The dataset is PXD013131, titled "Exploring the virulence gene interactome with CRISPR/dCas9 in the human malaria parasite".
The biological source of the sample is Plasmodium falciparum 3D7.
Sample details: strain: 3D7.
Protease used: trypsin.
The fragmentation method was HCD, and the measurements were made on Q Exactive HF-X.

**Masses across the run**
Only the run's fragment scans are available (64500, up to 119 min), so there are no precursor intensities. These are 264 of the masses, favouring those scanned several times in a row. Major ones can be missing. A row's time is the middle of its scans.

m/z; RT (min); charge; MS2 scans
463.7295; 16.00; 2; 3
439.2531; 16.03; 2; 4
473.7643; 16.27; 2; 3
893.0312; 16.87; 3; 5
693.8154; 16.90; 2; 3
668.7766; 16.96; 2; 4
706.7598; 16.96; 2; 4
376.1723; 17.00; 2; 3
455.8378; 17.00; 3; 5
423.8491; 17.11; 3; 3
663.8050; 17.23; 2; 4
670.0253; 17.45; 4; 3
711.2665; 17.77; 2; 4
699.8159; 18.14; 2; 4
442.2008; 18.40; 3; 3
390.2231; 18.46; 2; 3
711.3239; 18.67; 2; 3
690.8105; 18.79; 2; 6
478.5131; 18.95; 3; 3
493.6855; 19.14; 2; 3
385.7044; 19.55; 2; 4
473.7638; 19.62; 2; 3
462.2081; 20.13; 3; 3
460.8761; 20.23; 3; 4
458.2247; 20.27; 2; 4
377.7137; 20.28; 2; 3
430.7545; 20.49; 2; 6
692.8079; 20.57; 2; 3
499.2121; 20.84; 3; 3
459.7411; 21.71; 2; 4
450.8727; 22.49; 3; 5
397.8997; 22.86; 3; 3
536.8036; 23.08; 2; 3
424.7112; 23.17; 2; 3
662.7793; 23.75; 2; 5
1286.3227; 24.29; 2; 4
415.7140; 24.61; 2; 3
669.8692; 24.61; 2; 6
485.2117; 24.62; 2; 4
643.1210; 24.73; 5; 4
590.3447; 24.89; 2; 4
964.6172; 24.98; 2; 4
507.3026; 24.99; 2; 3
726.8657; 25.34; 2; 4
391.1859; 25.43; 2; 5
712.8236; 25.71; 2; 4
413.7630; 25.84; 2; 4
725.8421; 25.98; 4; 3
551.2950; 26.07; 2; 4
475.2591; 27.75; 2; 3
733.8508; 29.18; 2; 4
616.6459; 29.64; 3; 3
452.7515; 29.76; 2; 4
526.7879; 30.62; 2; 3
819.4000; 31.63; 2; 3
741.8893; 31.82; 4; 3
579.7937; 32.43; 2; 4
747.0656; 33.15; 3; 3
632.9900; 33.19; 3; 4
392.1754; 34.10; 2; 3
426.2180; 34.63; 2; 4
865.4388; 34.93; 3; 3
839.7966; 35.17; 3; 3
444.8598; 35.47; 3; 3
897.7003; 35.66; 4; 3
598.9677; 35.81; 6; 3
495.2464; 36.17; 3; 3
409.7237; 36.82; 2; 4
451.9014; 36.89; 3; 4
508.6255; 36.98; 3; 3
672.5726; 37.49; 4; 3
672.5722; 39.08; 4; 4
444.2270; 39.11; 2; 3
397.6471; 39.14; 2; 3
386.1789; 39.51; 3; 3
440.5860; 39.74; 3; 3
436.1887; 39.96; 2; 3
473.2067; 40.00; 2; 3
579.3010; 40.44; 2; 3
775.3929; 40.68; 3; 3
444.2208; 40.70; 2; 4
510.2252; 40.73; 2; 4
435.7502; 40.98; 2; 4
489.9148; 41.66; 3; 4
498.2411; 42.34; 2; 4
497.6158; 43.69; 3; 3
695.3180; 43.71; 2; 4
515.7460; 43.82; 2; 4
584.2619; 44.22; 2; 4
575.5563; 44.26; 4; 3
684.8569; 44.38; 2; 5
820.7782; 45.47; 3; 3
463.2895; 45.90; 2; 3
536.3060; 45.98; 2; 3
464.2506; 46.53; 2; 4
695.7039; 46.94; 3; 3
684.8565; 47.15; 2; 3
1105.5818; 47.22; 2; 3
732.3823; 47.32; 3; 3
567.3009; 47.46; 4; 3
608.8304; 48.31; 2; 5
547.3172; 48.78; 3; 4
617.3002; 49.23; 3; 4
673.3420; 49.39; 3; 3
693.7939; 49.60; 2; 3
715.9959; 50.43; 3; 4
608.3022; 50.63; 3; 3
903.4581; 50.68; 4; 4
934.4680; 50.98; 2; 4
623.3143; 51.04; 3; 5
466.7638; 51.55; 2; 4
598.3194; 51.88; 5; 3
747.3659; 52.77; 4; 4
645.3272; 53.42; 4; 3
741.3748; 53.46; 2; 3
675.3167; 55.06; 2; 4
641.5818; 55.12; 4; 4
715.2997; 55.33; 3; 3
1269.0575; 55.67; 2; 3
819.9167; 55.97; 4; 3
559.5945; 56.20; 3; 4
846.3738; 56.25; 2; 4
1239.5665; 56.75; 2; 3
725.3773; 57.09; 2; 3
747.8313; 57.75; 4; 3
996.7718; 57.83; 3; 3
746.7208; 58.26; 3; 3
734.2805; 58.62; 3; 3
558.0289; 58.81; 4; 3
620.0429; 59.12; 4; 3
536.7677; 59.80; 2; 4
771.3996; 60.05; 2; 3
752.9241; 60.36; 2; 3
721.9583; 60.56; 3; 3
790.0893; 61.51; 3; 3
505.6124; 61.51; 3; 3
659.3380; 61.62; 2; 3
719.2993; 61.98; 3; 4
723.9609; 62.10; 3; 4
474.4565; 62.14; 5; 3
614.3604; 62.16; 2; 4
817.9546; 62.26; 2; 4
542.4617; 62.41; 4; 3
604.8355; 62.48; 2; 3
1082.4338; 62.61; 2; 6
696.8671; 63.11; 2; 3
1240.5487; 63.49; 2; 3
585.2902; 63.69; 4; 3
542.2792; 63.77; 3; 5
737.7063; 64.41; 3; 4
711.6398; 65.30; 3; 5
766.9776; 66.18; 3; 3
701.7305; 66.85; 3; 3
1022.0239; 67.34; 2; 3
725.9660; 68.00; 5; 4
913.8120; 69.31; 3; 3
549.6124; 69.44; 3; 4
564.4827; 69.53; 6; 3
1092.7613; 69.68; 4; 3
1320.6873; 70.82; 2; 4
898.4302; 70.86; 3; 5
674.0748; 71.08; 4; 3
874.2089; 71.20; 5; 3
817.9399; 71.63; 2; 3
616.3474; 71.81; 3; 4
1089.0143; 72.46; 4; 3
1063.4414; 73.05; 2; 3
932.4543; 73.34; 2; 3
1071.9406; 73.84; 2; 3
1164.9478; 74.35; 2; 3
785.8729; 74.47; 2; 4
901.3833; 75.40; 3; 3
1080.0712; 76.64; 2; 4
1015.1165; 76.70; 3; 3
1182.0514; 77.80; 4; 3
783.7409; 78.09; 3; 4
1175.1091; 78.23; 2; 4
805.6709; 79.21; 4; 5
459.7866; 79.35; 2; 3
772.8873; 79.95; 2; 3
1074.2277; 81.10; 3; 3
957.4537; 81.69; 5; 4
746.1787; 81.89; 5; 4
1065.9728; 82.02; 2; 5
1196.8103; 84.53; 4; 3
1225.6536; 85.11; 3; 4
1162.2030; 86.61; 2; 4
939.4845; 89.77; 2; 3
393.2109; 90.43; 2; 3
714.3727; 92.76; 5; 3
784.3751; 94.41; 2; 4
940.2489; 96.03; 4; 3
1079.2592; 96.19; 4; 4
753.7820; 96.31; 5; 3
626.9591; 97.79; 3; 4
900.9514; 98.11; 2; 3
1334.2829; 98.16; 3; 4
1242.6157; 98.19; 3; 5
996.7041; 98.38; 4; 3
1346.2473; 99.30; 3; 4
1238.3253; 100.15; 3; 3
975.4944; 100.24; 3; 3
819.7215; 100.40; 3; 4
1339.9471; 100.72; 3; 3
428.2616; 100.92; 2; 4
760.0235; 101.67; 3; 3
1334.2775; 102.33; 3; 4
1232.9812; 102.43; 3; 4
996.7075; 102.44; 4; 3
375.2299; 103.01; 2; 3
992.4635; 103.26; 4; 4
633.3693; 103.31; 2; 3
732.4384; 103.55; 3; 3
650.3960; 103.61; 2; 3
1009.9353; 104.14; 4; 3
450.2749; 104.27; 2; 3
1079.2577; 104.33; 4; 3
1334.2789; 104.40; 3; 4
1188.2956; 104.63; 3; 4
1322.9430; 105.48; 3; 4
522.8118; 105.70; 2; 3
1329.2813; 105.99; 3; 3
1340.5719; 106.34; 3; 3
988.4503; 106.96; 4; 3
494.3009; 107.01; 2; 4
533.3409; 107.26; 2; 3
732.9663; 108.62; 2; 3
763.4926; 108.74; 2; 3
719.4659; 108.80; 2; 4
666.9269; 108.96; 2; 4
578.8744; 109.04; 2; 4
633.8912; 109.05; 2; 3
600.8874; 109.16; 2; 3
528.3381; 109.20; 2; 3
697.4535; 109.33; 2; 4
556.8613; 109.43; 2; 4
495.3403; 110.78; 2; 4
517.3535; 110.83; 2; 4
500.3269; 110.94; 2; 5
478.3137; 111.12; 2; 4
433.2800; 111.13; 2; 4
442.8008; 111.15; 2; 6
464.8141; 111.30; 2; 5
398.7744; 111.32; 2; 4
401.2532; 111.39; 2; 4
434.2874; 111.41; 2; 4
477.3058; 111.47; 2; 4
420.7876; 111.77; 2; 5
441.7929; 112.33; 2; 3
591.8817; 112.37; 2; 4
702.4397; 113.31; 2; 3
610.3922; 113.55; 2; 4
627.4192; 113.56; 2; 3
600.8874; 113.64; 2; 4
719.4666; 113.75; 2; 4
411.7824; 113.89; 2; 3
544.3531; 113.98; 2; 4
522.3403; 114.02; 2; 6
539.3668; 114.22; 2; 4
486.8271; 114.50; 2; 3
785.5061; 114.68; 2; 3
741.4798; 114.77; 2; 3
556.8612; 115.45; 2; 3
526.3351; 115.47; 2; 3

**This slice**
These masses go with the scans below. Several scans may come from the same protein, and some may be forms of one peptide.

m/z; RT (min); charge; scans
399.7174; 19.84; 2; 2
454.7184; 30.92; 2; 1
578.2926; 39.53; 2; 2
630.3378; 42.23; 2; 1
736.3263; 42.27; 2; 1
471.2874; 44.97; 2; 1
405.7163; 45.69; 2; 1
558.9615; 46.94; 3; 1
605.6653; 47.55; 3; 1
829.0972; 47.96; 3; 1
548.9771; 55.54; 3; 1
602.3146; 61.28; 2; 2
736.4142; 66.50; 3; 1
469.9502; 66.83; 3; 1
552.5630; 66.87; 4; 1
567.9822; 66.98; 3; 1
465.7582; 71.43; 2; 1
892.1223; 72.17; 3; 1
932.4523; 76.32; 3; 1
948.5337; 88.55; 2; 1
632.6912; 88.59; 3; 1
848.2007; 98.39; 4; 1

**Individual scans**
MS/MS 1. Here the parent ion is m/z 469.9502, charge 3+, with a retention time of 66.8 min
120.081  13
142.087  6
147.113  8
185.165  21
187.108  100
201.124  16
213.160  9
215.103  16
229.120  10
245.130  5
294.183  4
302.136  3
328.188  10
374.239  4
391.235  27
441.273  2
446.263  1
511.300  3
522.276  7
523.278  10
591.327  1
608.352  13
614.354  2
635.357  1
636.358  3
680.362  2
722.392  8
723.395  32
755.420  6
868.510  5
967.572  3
Putative IDs:
1. IVDIVLFPHNLK, almost certain, 99%
Source protein: Phenylalanine--tRNA ligase beta subunit (PF3D7_1104000, Q8IIW2)
Fragment assignments: [(120.081, "imm(F)"), (147.113, "y1"), (185.165, "a2"), (213.160, "b2"), (328.188, "b3"), (374.239, "y3"), (441.273, "b4"), (511.300, "y4"), (591.327, "y5-NH3"), (608.352, "y5"), (755.420, "y6"), (868.510, "y7"), (967.572, "y8")]

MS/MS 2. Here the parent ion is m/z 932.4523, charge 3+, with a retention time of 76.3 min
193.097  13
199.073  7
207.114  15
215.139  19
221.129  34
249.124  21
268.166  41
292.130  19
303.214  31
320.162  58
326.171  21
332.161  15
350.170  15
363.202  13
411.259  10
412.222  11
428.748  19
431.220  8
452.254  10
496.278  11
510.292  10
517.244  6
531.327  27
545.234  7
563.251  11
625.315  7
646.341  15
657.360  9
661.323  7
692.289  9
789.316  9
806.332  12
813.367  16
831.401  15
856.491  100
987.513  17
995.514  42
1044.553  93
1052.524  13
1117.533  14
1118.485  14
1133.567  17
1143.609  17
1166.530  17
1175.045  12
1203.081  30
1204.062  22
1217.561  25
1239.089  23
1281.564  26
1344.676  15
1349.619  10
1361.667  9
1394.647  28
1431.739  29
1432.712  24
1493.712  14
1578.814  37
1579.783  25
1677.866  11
Putative IDs:
1. VGYAGDENPTNVFSSNVGMPLDLDRK, almost certain, 99%
Source protein: Actin-like protein, putative (PF3D7_0505200, Q8I450)
Fragment assignments: [(292.130, "internal GYA"), (303.214, "y2"), (320.162, "b3"), (326.171, "internal PLD"), (412.222, "internal PTNV"), (428.748, "y7++"), (531.327, "y4"), (545.234, "b6-H2O"), (563.251, "b6"), (646.341, "y5"), (692.289, "b7"), (789.316, "b8-NH3"), (806.332, "b8"), (856.491, "y7"), (987.513, "y8"), (995.514, "y18++"), (1044.553, "y9"), (1052.524, "y19++"), (1118.485, "b11"), (1143.609, "y10"), (1203.081, "y22++"), (1217.561, "b12"), (1344.676, "y12"), (1431.739, "y13"), (1578.814, "y14"), (1677.866, "y15")]

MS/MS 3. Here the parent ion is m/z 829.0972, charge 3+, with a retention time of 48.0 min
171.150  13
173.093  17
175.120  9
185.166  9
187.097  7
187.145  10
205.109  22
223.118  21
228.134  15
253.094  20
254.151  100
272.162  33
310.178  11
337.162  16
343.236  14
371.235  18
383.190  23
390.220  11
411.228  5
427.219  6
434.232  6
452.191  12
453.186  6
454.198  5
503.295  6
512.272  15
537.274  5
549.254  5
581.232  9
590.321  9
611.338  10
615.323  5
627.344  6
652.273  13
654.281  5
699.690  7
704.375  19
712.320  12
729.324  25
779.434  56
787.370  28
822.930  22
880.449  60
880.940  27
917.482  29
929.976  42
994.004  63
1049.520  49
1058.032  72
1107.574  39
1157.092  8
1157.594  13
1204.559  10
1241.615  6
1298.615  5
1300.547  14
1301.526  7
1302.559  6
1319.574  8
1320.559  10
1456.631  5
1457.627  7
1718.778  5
Putative IDs:
1. ATVVQQVDQTNRLDNVNSVTQR, almost certain, 99%
Source protein: Duffy binding-like merozoite surface protein (PF3D7_1035700, Q8IJ52)
Fragment assignments: [(173.093, "b2"), (175.120, "y1"), (228.134, "internal VQ"), (254.151, "b3-H2O"), (272.162, "b3"), (343.236, "a4"), (371.235, "b4"), (503.295, "y4"), (590.321, "y5"), (627.344, "b6"), (704.375, "y6"), (822.930, "y14++"), (880.449, "y15++"), (917.482, "y8"), (929.976, "y16++"), (994.004, "y17++"), (1049.520, "y18-NH3++"), (1058.032, "y18++"), (1107.574, "y19++"), (1157.092, "y20++"), (1157.594, "y20++ isotope")]

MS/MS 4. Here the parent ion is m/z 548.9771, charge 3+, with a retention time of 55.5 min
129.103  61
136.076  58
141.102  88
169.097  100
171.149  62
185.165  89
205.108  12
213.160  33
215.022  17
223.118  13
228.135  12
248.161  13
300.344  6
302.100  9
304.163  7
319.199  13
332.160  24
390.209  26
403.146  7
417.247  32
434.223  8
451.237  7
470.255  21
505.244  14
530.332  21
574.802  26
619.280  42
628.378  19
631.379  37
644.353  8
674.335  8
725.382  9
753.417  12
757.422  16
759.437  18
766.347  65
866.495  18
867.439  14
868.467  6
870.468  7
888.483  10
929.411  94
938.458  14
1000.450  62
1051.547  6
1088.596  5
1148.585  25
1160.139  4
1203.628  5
Putative IDs:
1. LVTKDSIEQTILER, almost certain, 99%
Source protein: Chromodomain-helicase-DNA-binding protein 1 homolog, putative (PF3D7_1023900, Q8IJG6)
Fragment assignments: [(185.165, "a2"), (213.160, "b2"), (304.163, "y2"), (417.247, "y3"), (530.332, "y4"), (631.379, "y5"), (757.422, "y13-H2O++"), (759.437, "y6"), (868.467, "b8-H2O"), (870.468, "y7-H2O"), (888.483, "y7"), (1088.596, "y9"), (1203.628, "y10")]

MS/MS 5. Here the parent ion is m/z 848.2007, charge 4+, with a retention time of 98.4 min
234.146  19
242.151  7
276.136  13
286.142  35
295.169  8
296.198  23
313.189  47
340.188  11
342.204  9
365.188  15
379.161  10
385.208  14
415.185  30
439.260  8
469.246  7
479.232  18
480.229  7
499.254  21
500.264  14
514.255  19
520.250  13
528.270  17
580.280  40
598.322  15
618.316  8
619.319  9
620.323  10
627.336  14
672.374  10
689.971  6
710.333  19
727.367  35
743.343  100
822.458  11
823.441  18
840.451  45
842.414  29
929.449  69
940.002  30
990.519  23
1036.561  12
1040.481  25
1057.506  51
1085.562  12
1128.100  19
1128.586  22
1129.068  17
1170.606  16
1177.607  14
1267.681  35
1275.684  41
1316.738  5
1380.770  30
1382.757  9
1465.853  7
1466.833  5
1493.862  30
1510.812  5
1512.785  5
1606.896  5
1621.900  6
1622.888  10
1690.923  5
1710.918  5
Putative IDs:
1. NVVGEVEIPVVFQTPIRNDLIQSVYTNMSK, almost certain, 99%
Source protein: Large ribosomal subunit protein uL4 (PF3D7_0507100, Q8I431)
Fragment assignments: [(234.146, "y2"), (242.151, "internal IQ"), (276.136, "internal FQ"), (286.142, "internal VGE"), (296.198, "internal PVV"), (313.189, "b3"), (340.188, "internal EIP"), (342.204, "internal VEI"), (365.188, "y3"), (379.161, "internal YTN"), (385.208, "internal VVGE"), (415.185, "internal GEVE"), (439.260, "internal VEIP"), (479.232, "y4"), (499.254, "b5"), (520.250, "y9-H2O++"), (580.280, "y5"), (598.322, "b6"), (672.374, "internal PVVFQT"), (710.333, "b7-NH3"), (727.367, "b7"), (743.343, "y6"), (840.451, "b8"), (842.414, "y7"), (929.449, "y8"), (940.002, "y16++"), (990.519, "y17++"), (1040.481, "y9-NH3"), (1057.506, "y9"), (1275.684, "y22++"), (1510.812, "y26++")]

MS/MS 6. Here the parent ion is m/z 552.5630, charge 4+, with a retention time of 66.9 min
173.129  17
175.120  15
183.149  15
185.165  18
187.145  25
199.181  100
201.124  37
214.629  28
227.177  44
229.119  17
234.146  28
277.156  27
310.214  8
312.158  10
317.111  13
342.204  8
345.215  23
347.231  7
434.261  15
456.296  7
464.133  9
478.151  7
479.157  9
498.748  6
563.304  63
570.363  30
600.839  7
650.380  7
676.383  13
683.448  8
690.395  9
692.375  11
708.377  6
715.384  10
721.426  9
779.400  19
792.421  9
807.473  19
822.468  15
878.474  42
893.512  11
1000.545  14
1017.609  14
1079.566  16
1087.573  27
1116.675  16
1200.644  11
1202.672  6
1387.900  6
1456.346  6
Putative IDs:
1. ISHLKEVPLVVSNDIESLSK, highly likely, 90%
Source protein: Large ribosomal subunit protein uL4 (PF3D7_0507100, Q8I431)
Fragment assignments: [(173.129, "a2"), (201.124, "b2"), (234.146, "y2"), (310.214, "internal VPL"), (317.111, "internal SND"), (347.231, "y3"), (434.261, "y4"), (563.304, "y5"), (676.383, "y6"), (690.395, "b6-H2O"), (692.375, "y13-NH3++"), (807.473, "b7"), (1017.609, "b9"), (1116.675, "b10")]

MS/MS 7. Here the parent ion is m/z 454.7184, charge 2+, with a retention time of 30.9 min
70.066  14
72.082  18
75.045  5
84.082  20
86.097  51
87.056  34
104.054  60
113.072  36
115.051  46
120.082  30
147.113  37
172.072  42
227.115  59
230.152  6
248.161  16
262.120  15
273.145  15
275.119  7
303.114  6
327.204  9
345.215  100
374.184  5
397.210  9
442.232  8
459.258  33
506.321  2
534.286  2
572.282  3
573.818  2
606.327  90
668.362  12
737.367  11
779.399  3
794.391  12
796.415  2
Putative IDs:
1. GGGMFNPTK, almost certain, 99%
Source protein: Large ribosomal subunit protein uL4 (PF3D7_0507100, Q8I431)
Fragment assignments: [(70.066, "imm(P)"), (84.082, "imm(K-NH3)"), (87.056, "a2"), (104.054, "imm(M)"), (115.051, "b2"), (120.082, "imm(F)"), (147.113, "y1"), (172.072, "b3"), (230.152, "y2-H2O"), (248.161, "y2"), (262.120, "internal FN"), (275.119, "a4"), (303.114, "b4"), (327.204, "y3-H2O"), (345.215, "y3"), (442.232, "y4-NH3"), (459.258, "y4"), (606.327, "y5"), (737.367, "y6"), (794.391, "y7")]

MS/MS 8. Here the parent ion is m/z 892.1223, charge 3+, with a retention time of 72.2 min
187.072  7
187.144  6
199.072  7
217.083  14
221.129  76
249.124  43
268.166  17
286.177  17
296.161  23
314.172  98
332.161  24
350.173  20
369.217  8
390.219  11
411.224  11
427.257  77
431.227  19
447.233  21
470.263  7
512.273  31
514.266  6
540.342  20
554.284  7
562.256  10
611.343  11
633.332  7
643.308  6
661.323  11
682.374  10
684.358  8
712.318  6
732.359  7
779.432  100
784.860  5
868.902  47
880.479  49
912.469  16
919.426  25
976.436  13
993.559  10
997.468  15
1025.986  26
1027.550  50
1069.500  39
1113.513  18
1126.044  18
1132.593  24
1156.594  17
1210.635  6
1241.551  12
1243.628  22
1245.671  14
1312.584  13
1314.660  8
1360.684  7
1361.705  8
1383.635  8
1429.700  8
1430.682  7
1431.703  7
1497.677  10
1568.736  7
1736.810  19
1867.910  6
Putative IDs:
1. TFTVTEKPEVIDASEFTPAVTTYK, more likely than not, 75%
Fragment assignments: [(187.072, "internal DA"), (199.072, "internal SE-H2O"), (217.083, "internal SE"), (221.129, "a2"), (249.124, "b2"), (268.166, "internal PAV"), (332.161, "b3-H2O"), (350.173, "b3"), (390.219, "y7++"), (411.224, "y3"), (431.227, "b4-H2O"), (470.263, "internal PAVTT"), (512.273, "y4"), (554.284, "internal PEVID"), (611.343, "y5"), (661.323, "b6-H2O"), (682.374, "y6"), (779.432, "y7"), (880.479, "y8"), (1027.550, "y9"), (1132.593, "b10"), (1156.594, "y10"), (1243.628, "y11"), (1245.671, "b11"), (1314.660, "y12"), (1360.684, "b12"), (1429.700, "y13"), (1867.910, "y17")]

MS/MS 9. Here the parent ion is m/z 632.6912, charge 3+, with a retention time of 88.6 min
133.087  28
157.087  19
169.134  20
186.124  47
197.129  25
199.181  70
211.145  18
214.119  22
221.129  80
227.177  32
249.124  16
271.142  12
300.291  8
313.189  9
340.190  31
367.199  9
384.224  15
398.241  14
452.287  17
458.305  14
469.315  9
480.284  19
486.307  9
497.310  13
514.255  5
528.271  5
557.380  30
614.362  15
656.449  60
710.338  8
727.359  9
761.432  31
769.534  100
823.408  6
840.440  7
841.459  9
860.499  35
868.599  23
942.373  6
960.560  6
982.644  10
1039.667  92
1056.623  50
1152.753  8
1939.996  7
Compared with scan 5, the neutral mass is about 1493.72 Da lighter. Recurring here: that scan's b3, b7 and b8.
Putative IDs:
1. NVVGEVEIPVVFQTPIR, almost certain, 99%
Source protein: Large ribosomal subunit protein uL4 (PF3D7_0507100, Q8I431)
Fragment assignments: [(186.124, "a2"), (214.119, "b2"), (313.189, "b3"), (340.190, "internal EIP"), (480.284, "y8++"), (486.307, "y4"), (614.362, "y5"), (710.338, "b7-NH3"), (727.359, "b7"), (761.432, "y6"), (823.408, "b8-NH3"), (840.440, "b8"), (860.499, "y7"), (1056.623, "y9")]
Apparently also in the isolation window: LLGNVLVVVLAR (2+), giving b2 227.177, b4 398.241, b5 497.310, y5 557.380, y6 656.449, y7 769.534, y8 868.599, y9 982.644, y10 1039.667, y11 1152.753

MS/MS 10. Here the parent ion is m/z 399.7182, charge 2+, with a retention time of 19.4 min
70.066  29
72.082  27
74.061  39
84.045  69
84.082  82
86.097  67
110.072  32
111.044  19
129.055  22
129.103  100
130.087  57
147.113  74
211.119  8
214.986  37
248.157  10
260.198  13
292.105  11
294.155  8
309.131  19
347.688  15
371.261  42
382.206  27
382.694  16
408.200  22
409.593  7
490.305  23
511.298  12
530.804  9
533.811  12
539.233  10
Putative IDs:
1. NGHVMLK, highly likely, 95%
Source protein: Eukaryotic translation initiation factor 5A (PF3D7_1204300, Q8I603)
Fragment assignments: [(72.082, "imm(V)"), (84.082, "imm(K-NH3)"), (86.097, "imm(L/I)"), (110.072, "imm(H)"), (129.103, "y1-H2O"), (130.087, "y1-NH3"), (147.113, "y1"), (260.198, "y2"), (292.105, "b3-NH3"), (294.155, "internal GHV"), (309.131, "b3"), (408.200, "b4"), (490.305, "y4"), (539.233, "b5")]

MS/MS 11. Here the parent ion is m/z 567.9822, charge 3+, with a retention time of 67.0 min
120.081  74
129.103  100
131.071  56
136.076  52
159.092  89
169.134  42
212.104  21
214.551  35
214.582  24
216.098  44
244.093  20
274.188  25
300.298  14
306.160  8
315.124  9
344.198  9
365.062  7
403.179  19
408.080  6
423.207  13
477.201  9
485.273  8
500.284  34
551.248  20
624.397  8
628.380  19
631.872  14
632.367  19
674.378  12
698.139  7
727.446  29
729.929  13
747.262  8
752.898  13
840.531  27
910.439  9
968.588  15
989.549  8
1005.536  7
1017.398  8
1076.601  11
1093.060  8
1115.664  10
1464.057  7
Putative IDs:
1. NEPVFFQIVKPEVR, almost certain, 99%
Source protein: CDT1-like protein, putative (PF3D7_1343300, A0A5K1K996)
Fragment assignments: [(120.081, "imm(F)"), (216.098, "a2"), (244.093, "b2"), (274.188, "y2"), (344.198, "internal PVF"), (500.284, "y4"), (628.380, "y5"), (631.872, "y10++"), (727.446, "y6"), (729.929, "y12++"), (840.531, "y7"), (968.588, "y8"), (1115.664, "y9")]

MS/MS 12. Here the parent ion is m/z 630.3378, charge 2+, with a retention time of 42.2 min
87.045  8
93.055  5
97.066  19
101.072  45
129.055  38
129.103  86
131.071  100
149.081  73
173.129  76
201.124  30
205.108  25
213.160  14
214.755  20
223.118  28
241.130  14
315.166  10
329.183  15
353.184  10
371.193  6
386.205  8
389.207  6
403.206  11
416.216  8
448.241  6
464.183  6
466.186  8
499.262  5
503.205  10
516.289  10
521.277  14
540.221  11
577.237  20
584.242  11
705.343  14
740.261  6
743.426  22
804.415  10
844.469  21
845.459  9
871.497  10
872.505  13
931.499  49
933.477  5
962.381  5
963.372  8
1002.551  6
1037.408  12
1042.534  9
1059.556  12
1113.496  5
Putative IDs:
1. SLQSTINLNNR, almost certain, 99%
Source protein: Chromodomain-helicase-DNA-binding protein 1 homolog, putative (PF3D7_1023900, Q8IJG6)
Fragment assignments: [(101.072, "imm(Q)"), (173.129, "a2"), (201.124, "b2"), (329.183, "b3"), (403.206, "y3"), (416.216, "b4"), (499.262, "y4-NH3"), (516.289, "y4"), (521.277, "y9-H2O++"), (743.426, "y6"), (844.469, "y7"), (931.499, "y8"), (1042.534, "y9-NH3"), (1059.556, "y9")]

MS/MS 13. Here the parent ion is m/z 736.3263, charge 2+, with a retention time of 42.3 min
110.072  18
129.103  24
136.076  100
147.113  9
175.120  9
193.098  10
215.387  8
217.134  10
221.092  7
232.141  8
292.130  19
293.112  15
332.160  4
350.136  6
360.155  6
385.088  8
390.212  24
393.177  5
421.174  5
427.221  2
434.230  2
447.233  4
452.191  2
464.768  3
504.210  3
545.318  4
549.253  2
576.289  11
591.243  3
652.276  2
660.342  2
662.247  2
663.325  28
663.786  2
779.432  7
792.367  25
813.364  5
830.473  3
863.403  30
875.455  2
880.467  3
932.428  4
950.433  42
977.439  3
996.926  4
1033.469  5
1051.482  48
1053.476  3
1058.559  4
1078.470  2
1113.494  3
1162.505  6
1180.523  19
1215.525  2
Putative IDs:
1. AGYETSAESWGTGR, almost certain, 99%
Source protein: Large ribosomal subunit protein uL4 (PF3D7_0507100, Q8I431)
Fragment assignments: [(136.076, "imm(Y)"), (175.120, "y1"), (193.098, "internal GY-CO"), (221.092, "internal GY"), (232.141, "y2"), (292.130, "b3"), (293.112, "internal YE"), (350.136, "internal GYE"), (390.212, "y4"), (393.177, "a4"), (421.174, "b4"), (504.210, "b5-H2O"), (576.289, "y5"), (591.243, "b6-H2O"), (663.325, "y6"), (663.786, "y12-NH3++"), (792.367, "y7"), (863.403, "y8"), (932.428, "y9-H2O"), (950.433, "y9"), (1033.469, "y10-H2O"), (1051.482, "y10"), (1162.505, "y11-H2O"), (1180.523, "y11")]

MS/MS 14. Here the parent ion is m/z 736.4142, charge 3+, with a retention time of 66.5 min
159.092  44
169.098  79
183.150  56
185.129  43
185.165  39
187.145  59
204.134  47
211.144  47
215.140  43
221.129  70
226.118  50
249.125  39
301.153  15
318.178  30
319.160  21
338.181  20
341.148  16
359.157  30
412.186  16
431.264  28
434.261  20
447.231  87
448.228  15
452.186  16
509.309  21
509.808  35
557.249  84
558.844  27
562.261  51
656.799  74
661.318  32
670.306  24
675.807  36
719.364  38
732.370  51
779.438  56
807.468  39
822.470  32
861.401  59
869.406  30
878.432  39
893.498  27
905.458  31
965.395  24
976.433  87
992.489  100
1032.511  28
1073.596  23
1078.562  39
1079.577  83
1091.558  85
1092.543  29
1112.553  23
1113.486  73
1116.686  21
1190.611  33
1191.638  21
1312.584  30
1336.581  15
Same neutral mass as scan 6, in a different charge state and at about the same time. The peaks in common include that scan's b7, b10 and y4.
Putative IDs:
1. ISHLKEVPLVVSNDIESLSK, highly likely, 90%
Source protein: Large ribosomal subunit protein uL4 (PF3D7_0507100, Q8I431)
Fragment assignments: [(338.181, "b3"), (434.261, "y4"), (509.309, "b9++"), (558.844, "b10++"), (807.468, "b7"), (905.458, "y8"), (992.489, "y9"), (1091.558, "y10"), (1116.686, "b10")]

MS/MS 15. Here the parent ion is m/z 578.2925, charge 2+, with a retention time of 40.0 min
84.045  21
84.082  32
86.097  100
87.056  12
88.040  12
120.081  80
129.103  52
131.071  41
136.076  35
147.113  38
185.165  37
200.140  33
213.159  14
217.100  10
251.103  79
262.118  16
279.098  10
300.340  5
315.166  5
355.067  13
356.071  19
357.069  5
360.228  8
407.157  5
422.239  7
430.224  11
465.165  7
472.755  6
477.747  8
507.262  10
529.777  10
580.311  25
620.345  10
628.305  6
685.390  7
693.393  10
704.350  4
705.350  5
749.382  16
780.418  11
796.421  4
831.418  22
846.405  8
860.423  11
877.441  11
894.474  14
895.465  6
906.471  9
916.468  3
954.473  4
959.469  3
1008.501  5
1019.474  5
Putative IDs:
1. FNNSIGTFQK, almost certain, 99%
Source protein: RNA-binding protein, putative (PF3D7_0629600, C6KTD1)
Fragment assignments: [(84.045, "imm(Q-NH3)"), (84.082, "imm(K-NH3)"), (86.097, "imm(L/I)"), (87.056, "imm(N)"), (120.081, "imm(F)"), (129.103, "y1-H2O"), (147.113, "y1"), (262.118, "b2"), (315.166, "internal NSI"), (422.239, "y3"), (580.311, "y5"), (693.393, "y6"), (780.418, "y7"), (877.441, "y8-NH3"), (894.474, "y8"), (1008.501, "y9")]

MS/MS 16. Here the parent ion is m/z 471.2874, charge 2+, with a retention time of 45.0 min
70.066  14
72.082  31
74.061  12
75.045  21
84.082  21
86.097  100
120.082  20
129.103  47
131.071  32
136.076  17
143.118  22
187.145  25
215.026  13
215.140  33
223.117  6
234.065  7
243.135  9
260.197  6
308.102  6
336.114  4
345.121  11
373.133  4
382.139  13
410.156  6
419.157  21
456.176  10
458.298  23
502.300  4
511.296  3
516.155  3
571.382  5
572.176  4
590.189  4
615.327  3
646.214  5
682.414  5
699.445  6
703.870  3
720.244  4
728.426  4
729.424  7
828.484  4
Putative IDs:
1. LEQIPTIK, almost certain, 99%
Source protein: Vacuolar protein sorting-associated protein 2, putative (PF3D7_0816200, Q8IAZ9)
Fragment assignments: [(70.066, "imm(P)"), (74.061, "imm(T)"), (84.082, "imm(K-NH3)"), (86.097, "imm(L/I)"), (129.103, "y1-H2O"), (215.140, "a2"), (243.135, "b2"), (260.197, "y2"), (458.298, "y4"), (571.382, "y5"), (682.414, "y6-NH3"), (699.445, "y6"), (828.484, "y7")]

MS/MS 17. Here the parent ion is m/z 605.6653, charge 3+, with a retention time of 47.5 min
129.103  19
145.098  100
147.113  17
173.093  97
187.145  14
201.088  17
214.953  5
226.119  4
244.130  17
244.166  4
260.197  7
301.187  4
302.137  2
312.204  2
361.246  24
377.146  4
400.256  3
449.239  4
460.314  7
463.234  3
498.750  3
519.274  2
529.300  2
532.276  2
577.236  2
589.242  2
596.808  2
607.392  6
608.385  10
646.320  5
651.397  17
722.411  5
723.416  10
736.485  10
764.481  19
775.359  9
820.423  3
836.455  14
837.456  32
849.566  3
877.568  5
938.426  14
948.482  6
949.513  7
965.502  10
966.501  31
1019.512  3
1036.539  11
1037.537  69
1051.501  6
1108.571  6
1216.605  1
Putative IDs:
1. IRNGPLIIYENDNGVK, highly likely, 90%
Source protein: Large ribosomal subunit protein uL4 (PF3D7_0507100, Q8I431)
Fragment assignments: [(129.103, "y1-H2O"), (147.113, "y1"), (532.276, "y5"), (646.320, "y6"), (651.397, "b6"), (736.485, "a7"), (764.481, "b7"), (775.359, "y7"), (849.566, "a8"), (877.568, "b8"), (938.426, "y8"), (1051.501, "y9")]

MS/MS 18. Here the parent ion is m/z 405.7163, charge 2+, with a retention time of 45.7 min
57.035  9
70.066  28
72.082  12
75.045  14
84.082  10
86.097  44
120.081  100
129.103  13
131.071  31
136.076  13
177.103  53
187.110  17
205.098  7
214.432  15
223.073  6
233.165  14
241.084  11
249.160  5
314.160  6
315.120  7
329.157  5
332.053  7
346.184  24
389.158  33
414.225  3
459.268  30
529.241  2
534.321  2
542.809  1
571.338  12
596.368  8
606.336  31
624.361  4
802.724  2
Putative IDs:
1. GFFINGR, highly likely, 85%
Source protein: Gametocytogenesis-implicated protein (PF3D7_0935600, Q8I2G4)
Fragment assignments: [(86.097, "imm(L/I)"), (120.081, "imm(F)"), (177.103, "a2"), (205.098, "b2"), (329.157, "y3-NH3"), (346.184, "y3"), (459.268, "y4"), (606.336, "y5")]

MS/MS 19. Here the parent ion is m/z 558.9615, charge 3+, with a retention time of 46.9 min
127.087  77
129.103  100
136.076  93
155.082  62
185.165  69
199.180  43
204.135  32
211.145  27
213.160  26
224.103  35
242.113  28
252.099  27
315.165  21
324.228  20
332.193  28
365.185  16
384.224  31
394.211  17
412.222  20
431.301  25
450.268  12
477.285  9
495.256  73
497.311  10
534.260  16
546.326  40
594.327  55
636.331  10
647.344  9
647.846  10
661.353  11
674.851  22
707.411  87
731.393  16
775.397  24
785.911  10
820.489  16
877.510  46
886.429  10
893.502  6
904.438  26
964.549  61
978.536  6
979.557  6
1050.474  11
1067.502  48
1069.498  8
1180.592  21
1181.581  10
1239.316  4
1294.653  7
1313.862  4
Putative IDs:
1. NGPLIIYENDN[Deamidated]GVKK, almost certain, 99%
Source protein: Large ribosomal subunit protein uL4 (PF3D7_0507100, Q8I431)
Fragment assignments: [(129.103, "y1-H2O"), (136.076, "imm(Y)"), (252.099, "b3-NH3"), (324.228, "internal PLI"), (365.185, "b4-NH3"), (431.301, "y4"), (477.285, "b5-H2O"), (534.260, "y9++"), (546.326, "y5"), (647.344, "y11++"), (647.846, "y11++ isotope"), (661.353, "y6"), (775.397, "y7"), (886.429, "y8-H2O"), (904.438, "y8"), (1050.474, "y9-NH3"), (1067.502, "y9"), (1180.592, "y10")]

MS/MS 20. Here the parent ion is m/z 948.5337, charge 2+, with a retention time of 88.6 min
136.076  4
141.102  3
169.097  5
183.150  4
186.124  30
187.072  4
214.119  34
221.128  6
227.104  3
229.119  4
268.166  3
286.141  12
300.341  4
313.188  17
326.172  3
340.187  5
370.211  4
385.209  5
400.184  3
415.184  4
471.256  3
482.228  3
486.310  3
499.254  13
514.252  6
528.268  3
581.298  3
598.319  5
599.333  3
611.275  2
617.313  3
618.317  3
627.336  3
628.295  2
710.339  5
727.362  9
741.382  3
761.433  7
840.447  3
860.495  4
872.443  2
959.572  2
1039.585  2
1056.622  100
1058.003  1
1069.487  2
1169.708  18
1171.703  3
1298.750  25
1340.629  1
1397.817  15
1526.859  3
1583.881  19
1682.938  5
The same neutral mass as scan 9, at another charge and at about the same time. Recurring here: that scan's b2, b3, b7, b8, y6, y7 and y9.
Putative IDs:
1. NVVGEVEIPVVFQTPIR, almost certain, 99%
Source protein: Large ribosomal subunit protein uL4 (PF3D7_0507100, Q8I431)
Fragment assignments: [(186.124, "a2"), (187.072, "internal GE"), (214.119, "b2"), (229.119, "internal EV"), (286.141, "internal VGE"), (313.188, "b3"), (340.187, "internal EIP"), (370.211, "b4"), (385.209, "internal VVGE"), (415.184, "internal GEVE"), (471.256, "a5"), (482.228, "b5-NH3"), (499.254, "b5"), (581.298, "b6-NH3"), (598.319, "b6"), (710.339, "b7-NH3"), (727.362, "b7"), (761.433, "y6"), (840.447, "b8"), (860.495, "y7"), (959.572, "y8"), (1056.622, "y9"), (1169.708, "y10"), (1298.750, "y11"), (1397.817, "y12"), (1526.859, "y13"), (1583.881, "y14"), (1682.938, "y15")]

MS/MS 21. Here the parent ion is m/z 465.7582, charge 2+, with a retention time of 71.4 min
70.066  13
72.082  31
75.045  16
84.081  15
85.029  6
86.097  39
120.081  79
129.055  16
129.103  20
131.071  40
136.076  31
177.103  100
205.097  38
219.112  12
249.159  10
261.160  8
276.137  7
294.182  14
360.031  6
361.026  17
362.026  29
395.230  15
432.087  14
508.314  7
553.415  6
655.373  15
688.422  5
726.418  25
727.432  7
Putative IDs:
1. GFAFITFK, almost certain, 99%
Source protein: U4/U6 snRNA-associated-splicing factor, putative (PF3D7_0920900, Q8I2U4)
Fragment assignments: [(84.081, "imm(K-NH3)"), (86.097, "imm(L/I)"), (120.081, "imm(F)"), (129.103, "y1-H2O"), (177.103, "a2"), (205.097, "b2"), (219.112, "internal FA"), (261.160, "internal FI"), (276.137, "b3"), (294.182, "y2"), (395.230, "y3"), (508.314, "y4"), (726.418, "y6")]

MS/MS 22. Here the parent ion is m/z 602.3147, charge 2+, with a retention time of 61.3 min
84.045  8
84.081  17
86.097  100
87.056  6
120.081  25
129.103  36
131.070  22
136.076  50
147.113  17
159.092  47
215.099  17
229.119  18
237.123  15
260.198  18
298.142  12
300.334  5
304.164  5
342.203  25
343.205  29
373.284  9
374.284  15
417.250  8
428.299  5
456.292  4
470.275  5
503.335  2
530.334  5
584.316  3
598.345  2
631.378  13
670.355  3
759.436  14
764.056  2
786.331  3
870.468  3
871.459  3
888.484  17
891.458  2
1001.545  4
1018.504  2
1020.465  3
Compared with scan 4, the neutral mass is about 441.29 Da lighter. Recurring here: scan 4's y2, y3, y4, y5, y6 and y7.
Putative IDs:
1. DSIEQTILER, almost certain, 99%
Source protein: Chromodomain-helicase-DNA-binding protein 1 homolog, putative (PF3D7_1023900, Q8IJG6)
Fragment assignments: [(84.045, "imm(E-H2O)"), (86.097, "imm(L/I)"), (298.142, "b3-H2O"), (304.164, "y2"), (417.250, "y3"), (530.334, "y4"), (631.378, "y5"), (759.436, "y6"), (870.468, "y7-H2O"), (871.459, "y7-NH3"), (888.484, "y7"), (1001.545, "y8")]

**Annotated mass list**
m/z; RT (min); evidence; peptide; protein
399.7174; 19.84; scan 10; NGHVMLK; Eukaryotic translation initiation factor 5A (Q8I603)
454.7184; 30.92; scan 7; GGGMFNPTK; Large ribosomal subunit protein uL4 (Q8I431)
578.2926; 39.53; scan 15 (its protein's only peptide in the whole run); FNNSIGTFQK; RNA-binding protein, putative (C6KTD1) (rests on one peptide)
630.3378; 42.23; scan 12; SLQSTINLNNR; Chromodomain-helicase-DNA-binding protein 1 homolog, putative (Q8IJG6)
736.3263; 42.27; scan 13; AGYETSAESWGTGR; Large ribosomal subunit protein uL4 (Q8I431)
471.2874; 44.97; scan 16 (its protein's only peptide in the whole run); LEQIPTIK; Vacuolar protein sorting-associated protein 2, putative (Q8IAZ9) (rests on one peptide)
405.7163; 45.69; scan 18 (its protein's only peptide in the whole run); GFFINGR; Gametocytogenesis-implicated protein (Q8I2G4) (rests on one peptide)
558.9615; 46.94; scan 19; NGPLIIYENDN[Deamidated]GVKK; Large ribosomal subunit protein uL4 (Q8I431)
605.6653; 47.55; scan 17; IRNGPLIIYENDNGVK; Large ribosomal subunit protein uL4 (Q8I431)
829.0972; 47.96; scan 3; ATVVQQVDQTNRLDNVNSVTQR; Duffy binding-like merozoite surface protein (Q8IJ52)
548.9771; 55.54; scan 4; LVTKDSIEQTILER; Chromodomain-helicase-DNA-binding protein 1 homolog, putative (Q8IJG6)
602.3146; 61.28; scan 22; DSIEQTILER; Chromodomain-helicase-DNA-binding protein 1 homolog, putative (Q8IJG6)
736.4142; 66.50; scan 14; ISHLKEVPLVVSNDIESLSK; Large ribosomal subunit protein uL4 (Q8I431)
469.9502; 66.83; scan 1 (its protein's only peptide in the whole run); IVDIVLFPHNLK; Phenylalanine--tRNA ligase beta subunit (Q8IIW2) (rests on one peptide)
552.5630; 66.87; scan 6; ISHLKEVPLVVSNDIESLSK; Large ribosomal subunit protein uL4 (Q8I431)
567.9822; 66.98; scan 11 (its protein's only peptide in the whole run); NEPVFFQIVKPEVR; CDT1-like protein, putative (A0A5K1K996) (rests on one peptide)
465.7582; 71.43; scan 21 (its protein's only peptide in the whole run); GFAFITFK; U4/U6 snRNA-associated-splicing factor, putative (Q8I2U4) (rests on one peptide)
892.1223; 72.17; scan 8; TFTVTEKPEVIDASEFTPAVTTYK (uncertain); -
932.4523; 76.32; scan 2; VGYAGDENPTNVFSSNVGMPLDLDRK; Actin-like protein, putative (Q8I450)
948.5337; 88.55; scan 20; NVVGEVEIPVVFQTPIR; Large ribosomal subunit protein uL4 (Q8I431)
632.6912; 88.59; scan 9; NVVGEVEIPVVFQTPIR; Large ribosomal subunit protein uL4 (Q8I431)
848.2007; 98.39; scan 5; NVVGEVEIPVVFQTPIRNDLIQSVYTNMSK; Large ribosomal subunit protein uL4 (Q8I431)

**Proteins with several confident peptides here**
- Scans 4, 12 and 22: 3 peptides of Chromodomain-helicase-DNA-binding protein 1 homolog, putative (PF3D7_1023900, Q8IJG6). These scans cover residues 327-337 and 1737-1750 of its 3328 residues.
- Scans 5, 6, 7, 9, 13, 14, 17, 19 and 20: 7 peptides of Large ribosomal subunit protein uL4 (PF3D7_0507100, Q8I431). These scans cover residues 17-46, 58-71, 98-106, 144-163 and 203-219 of its 411 residues.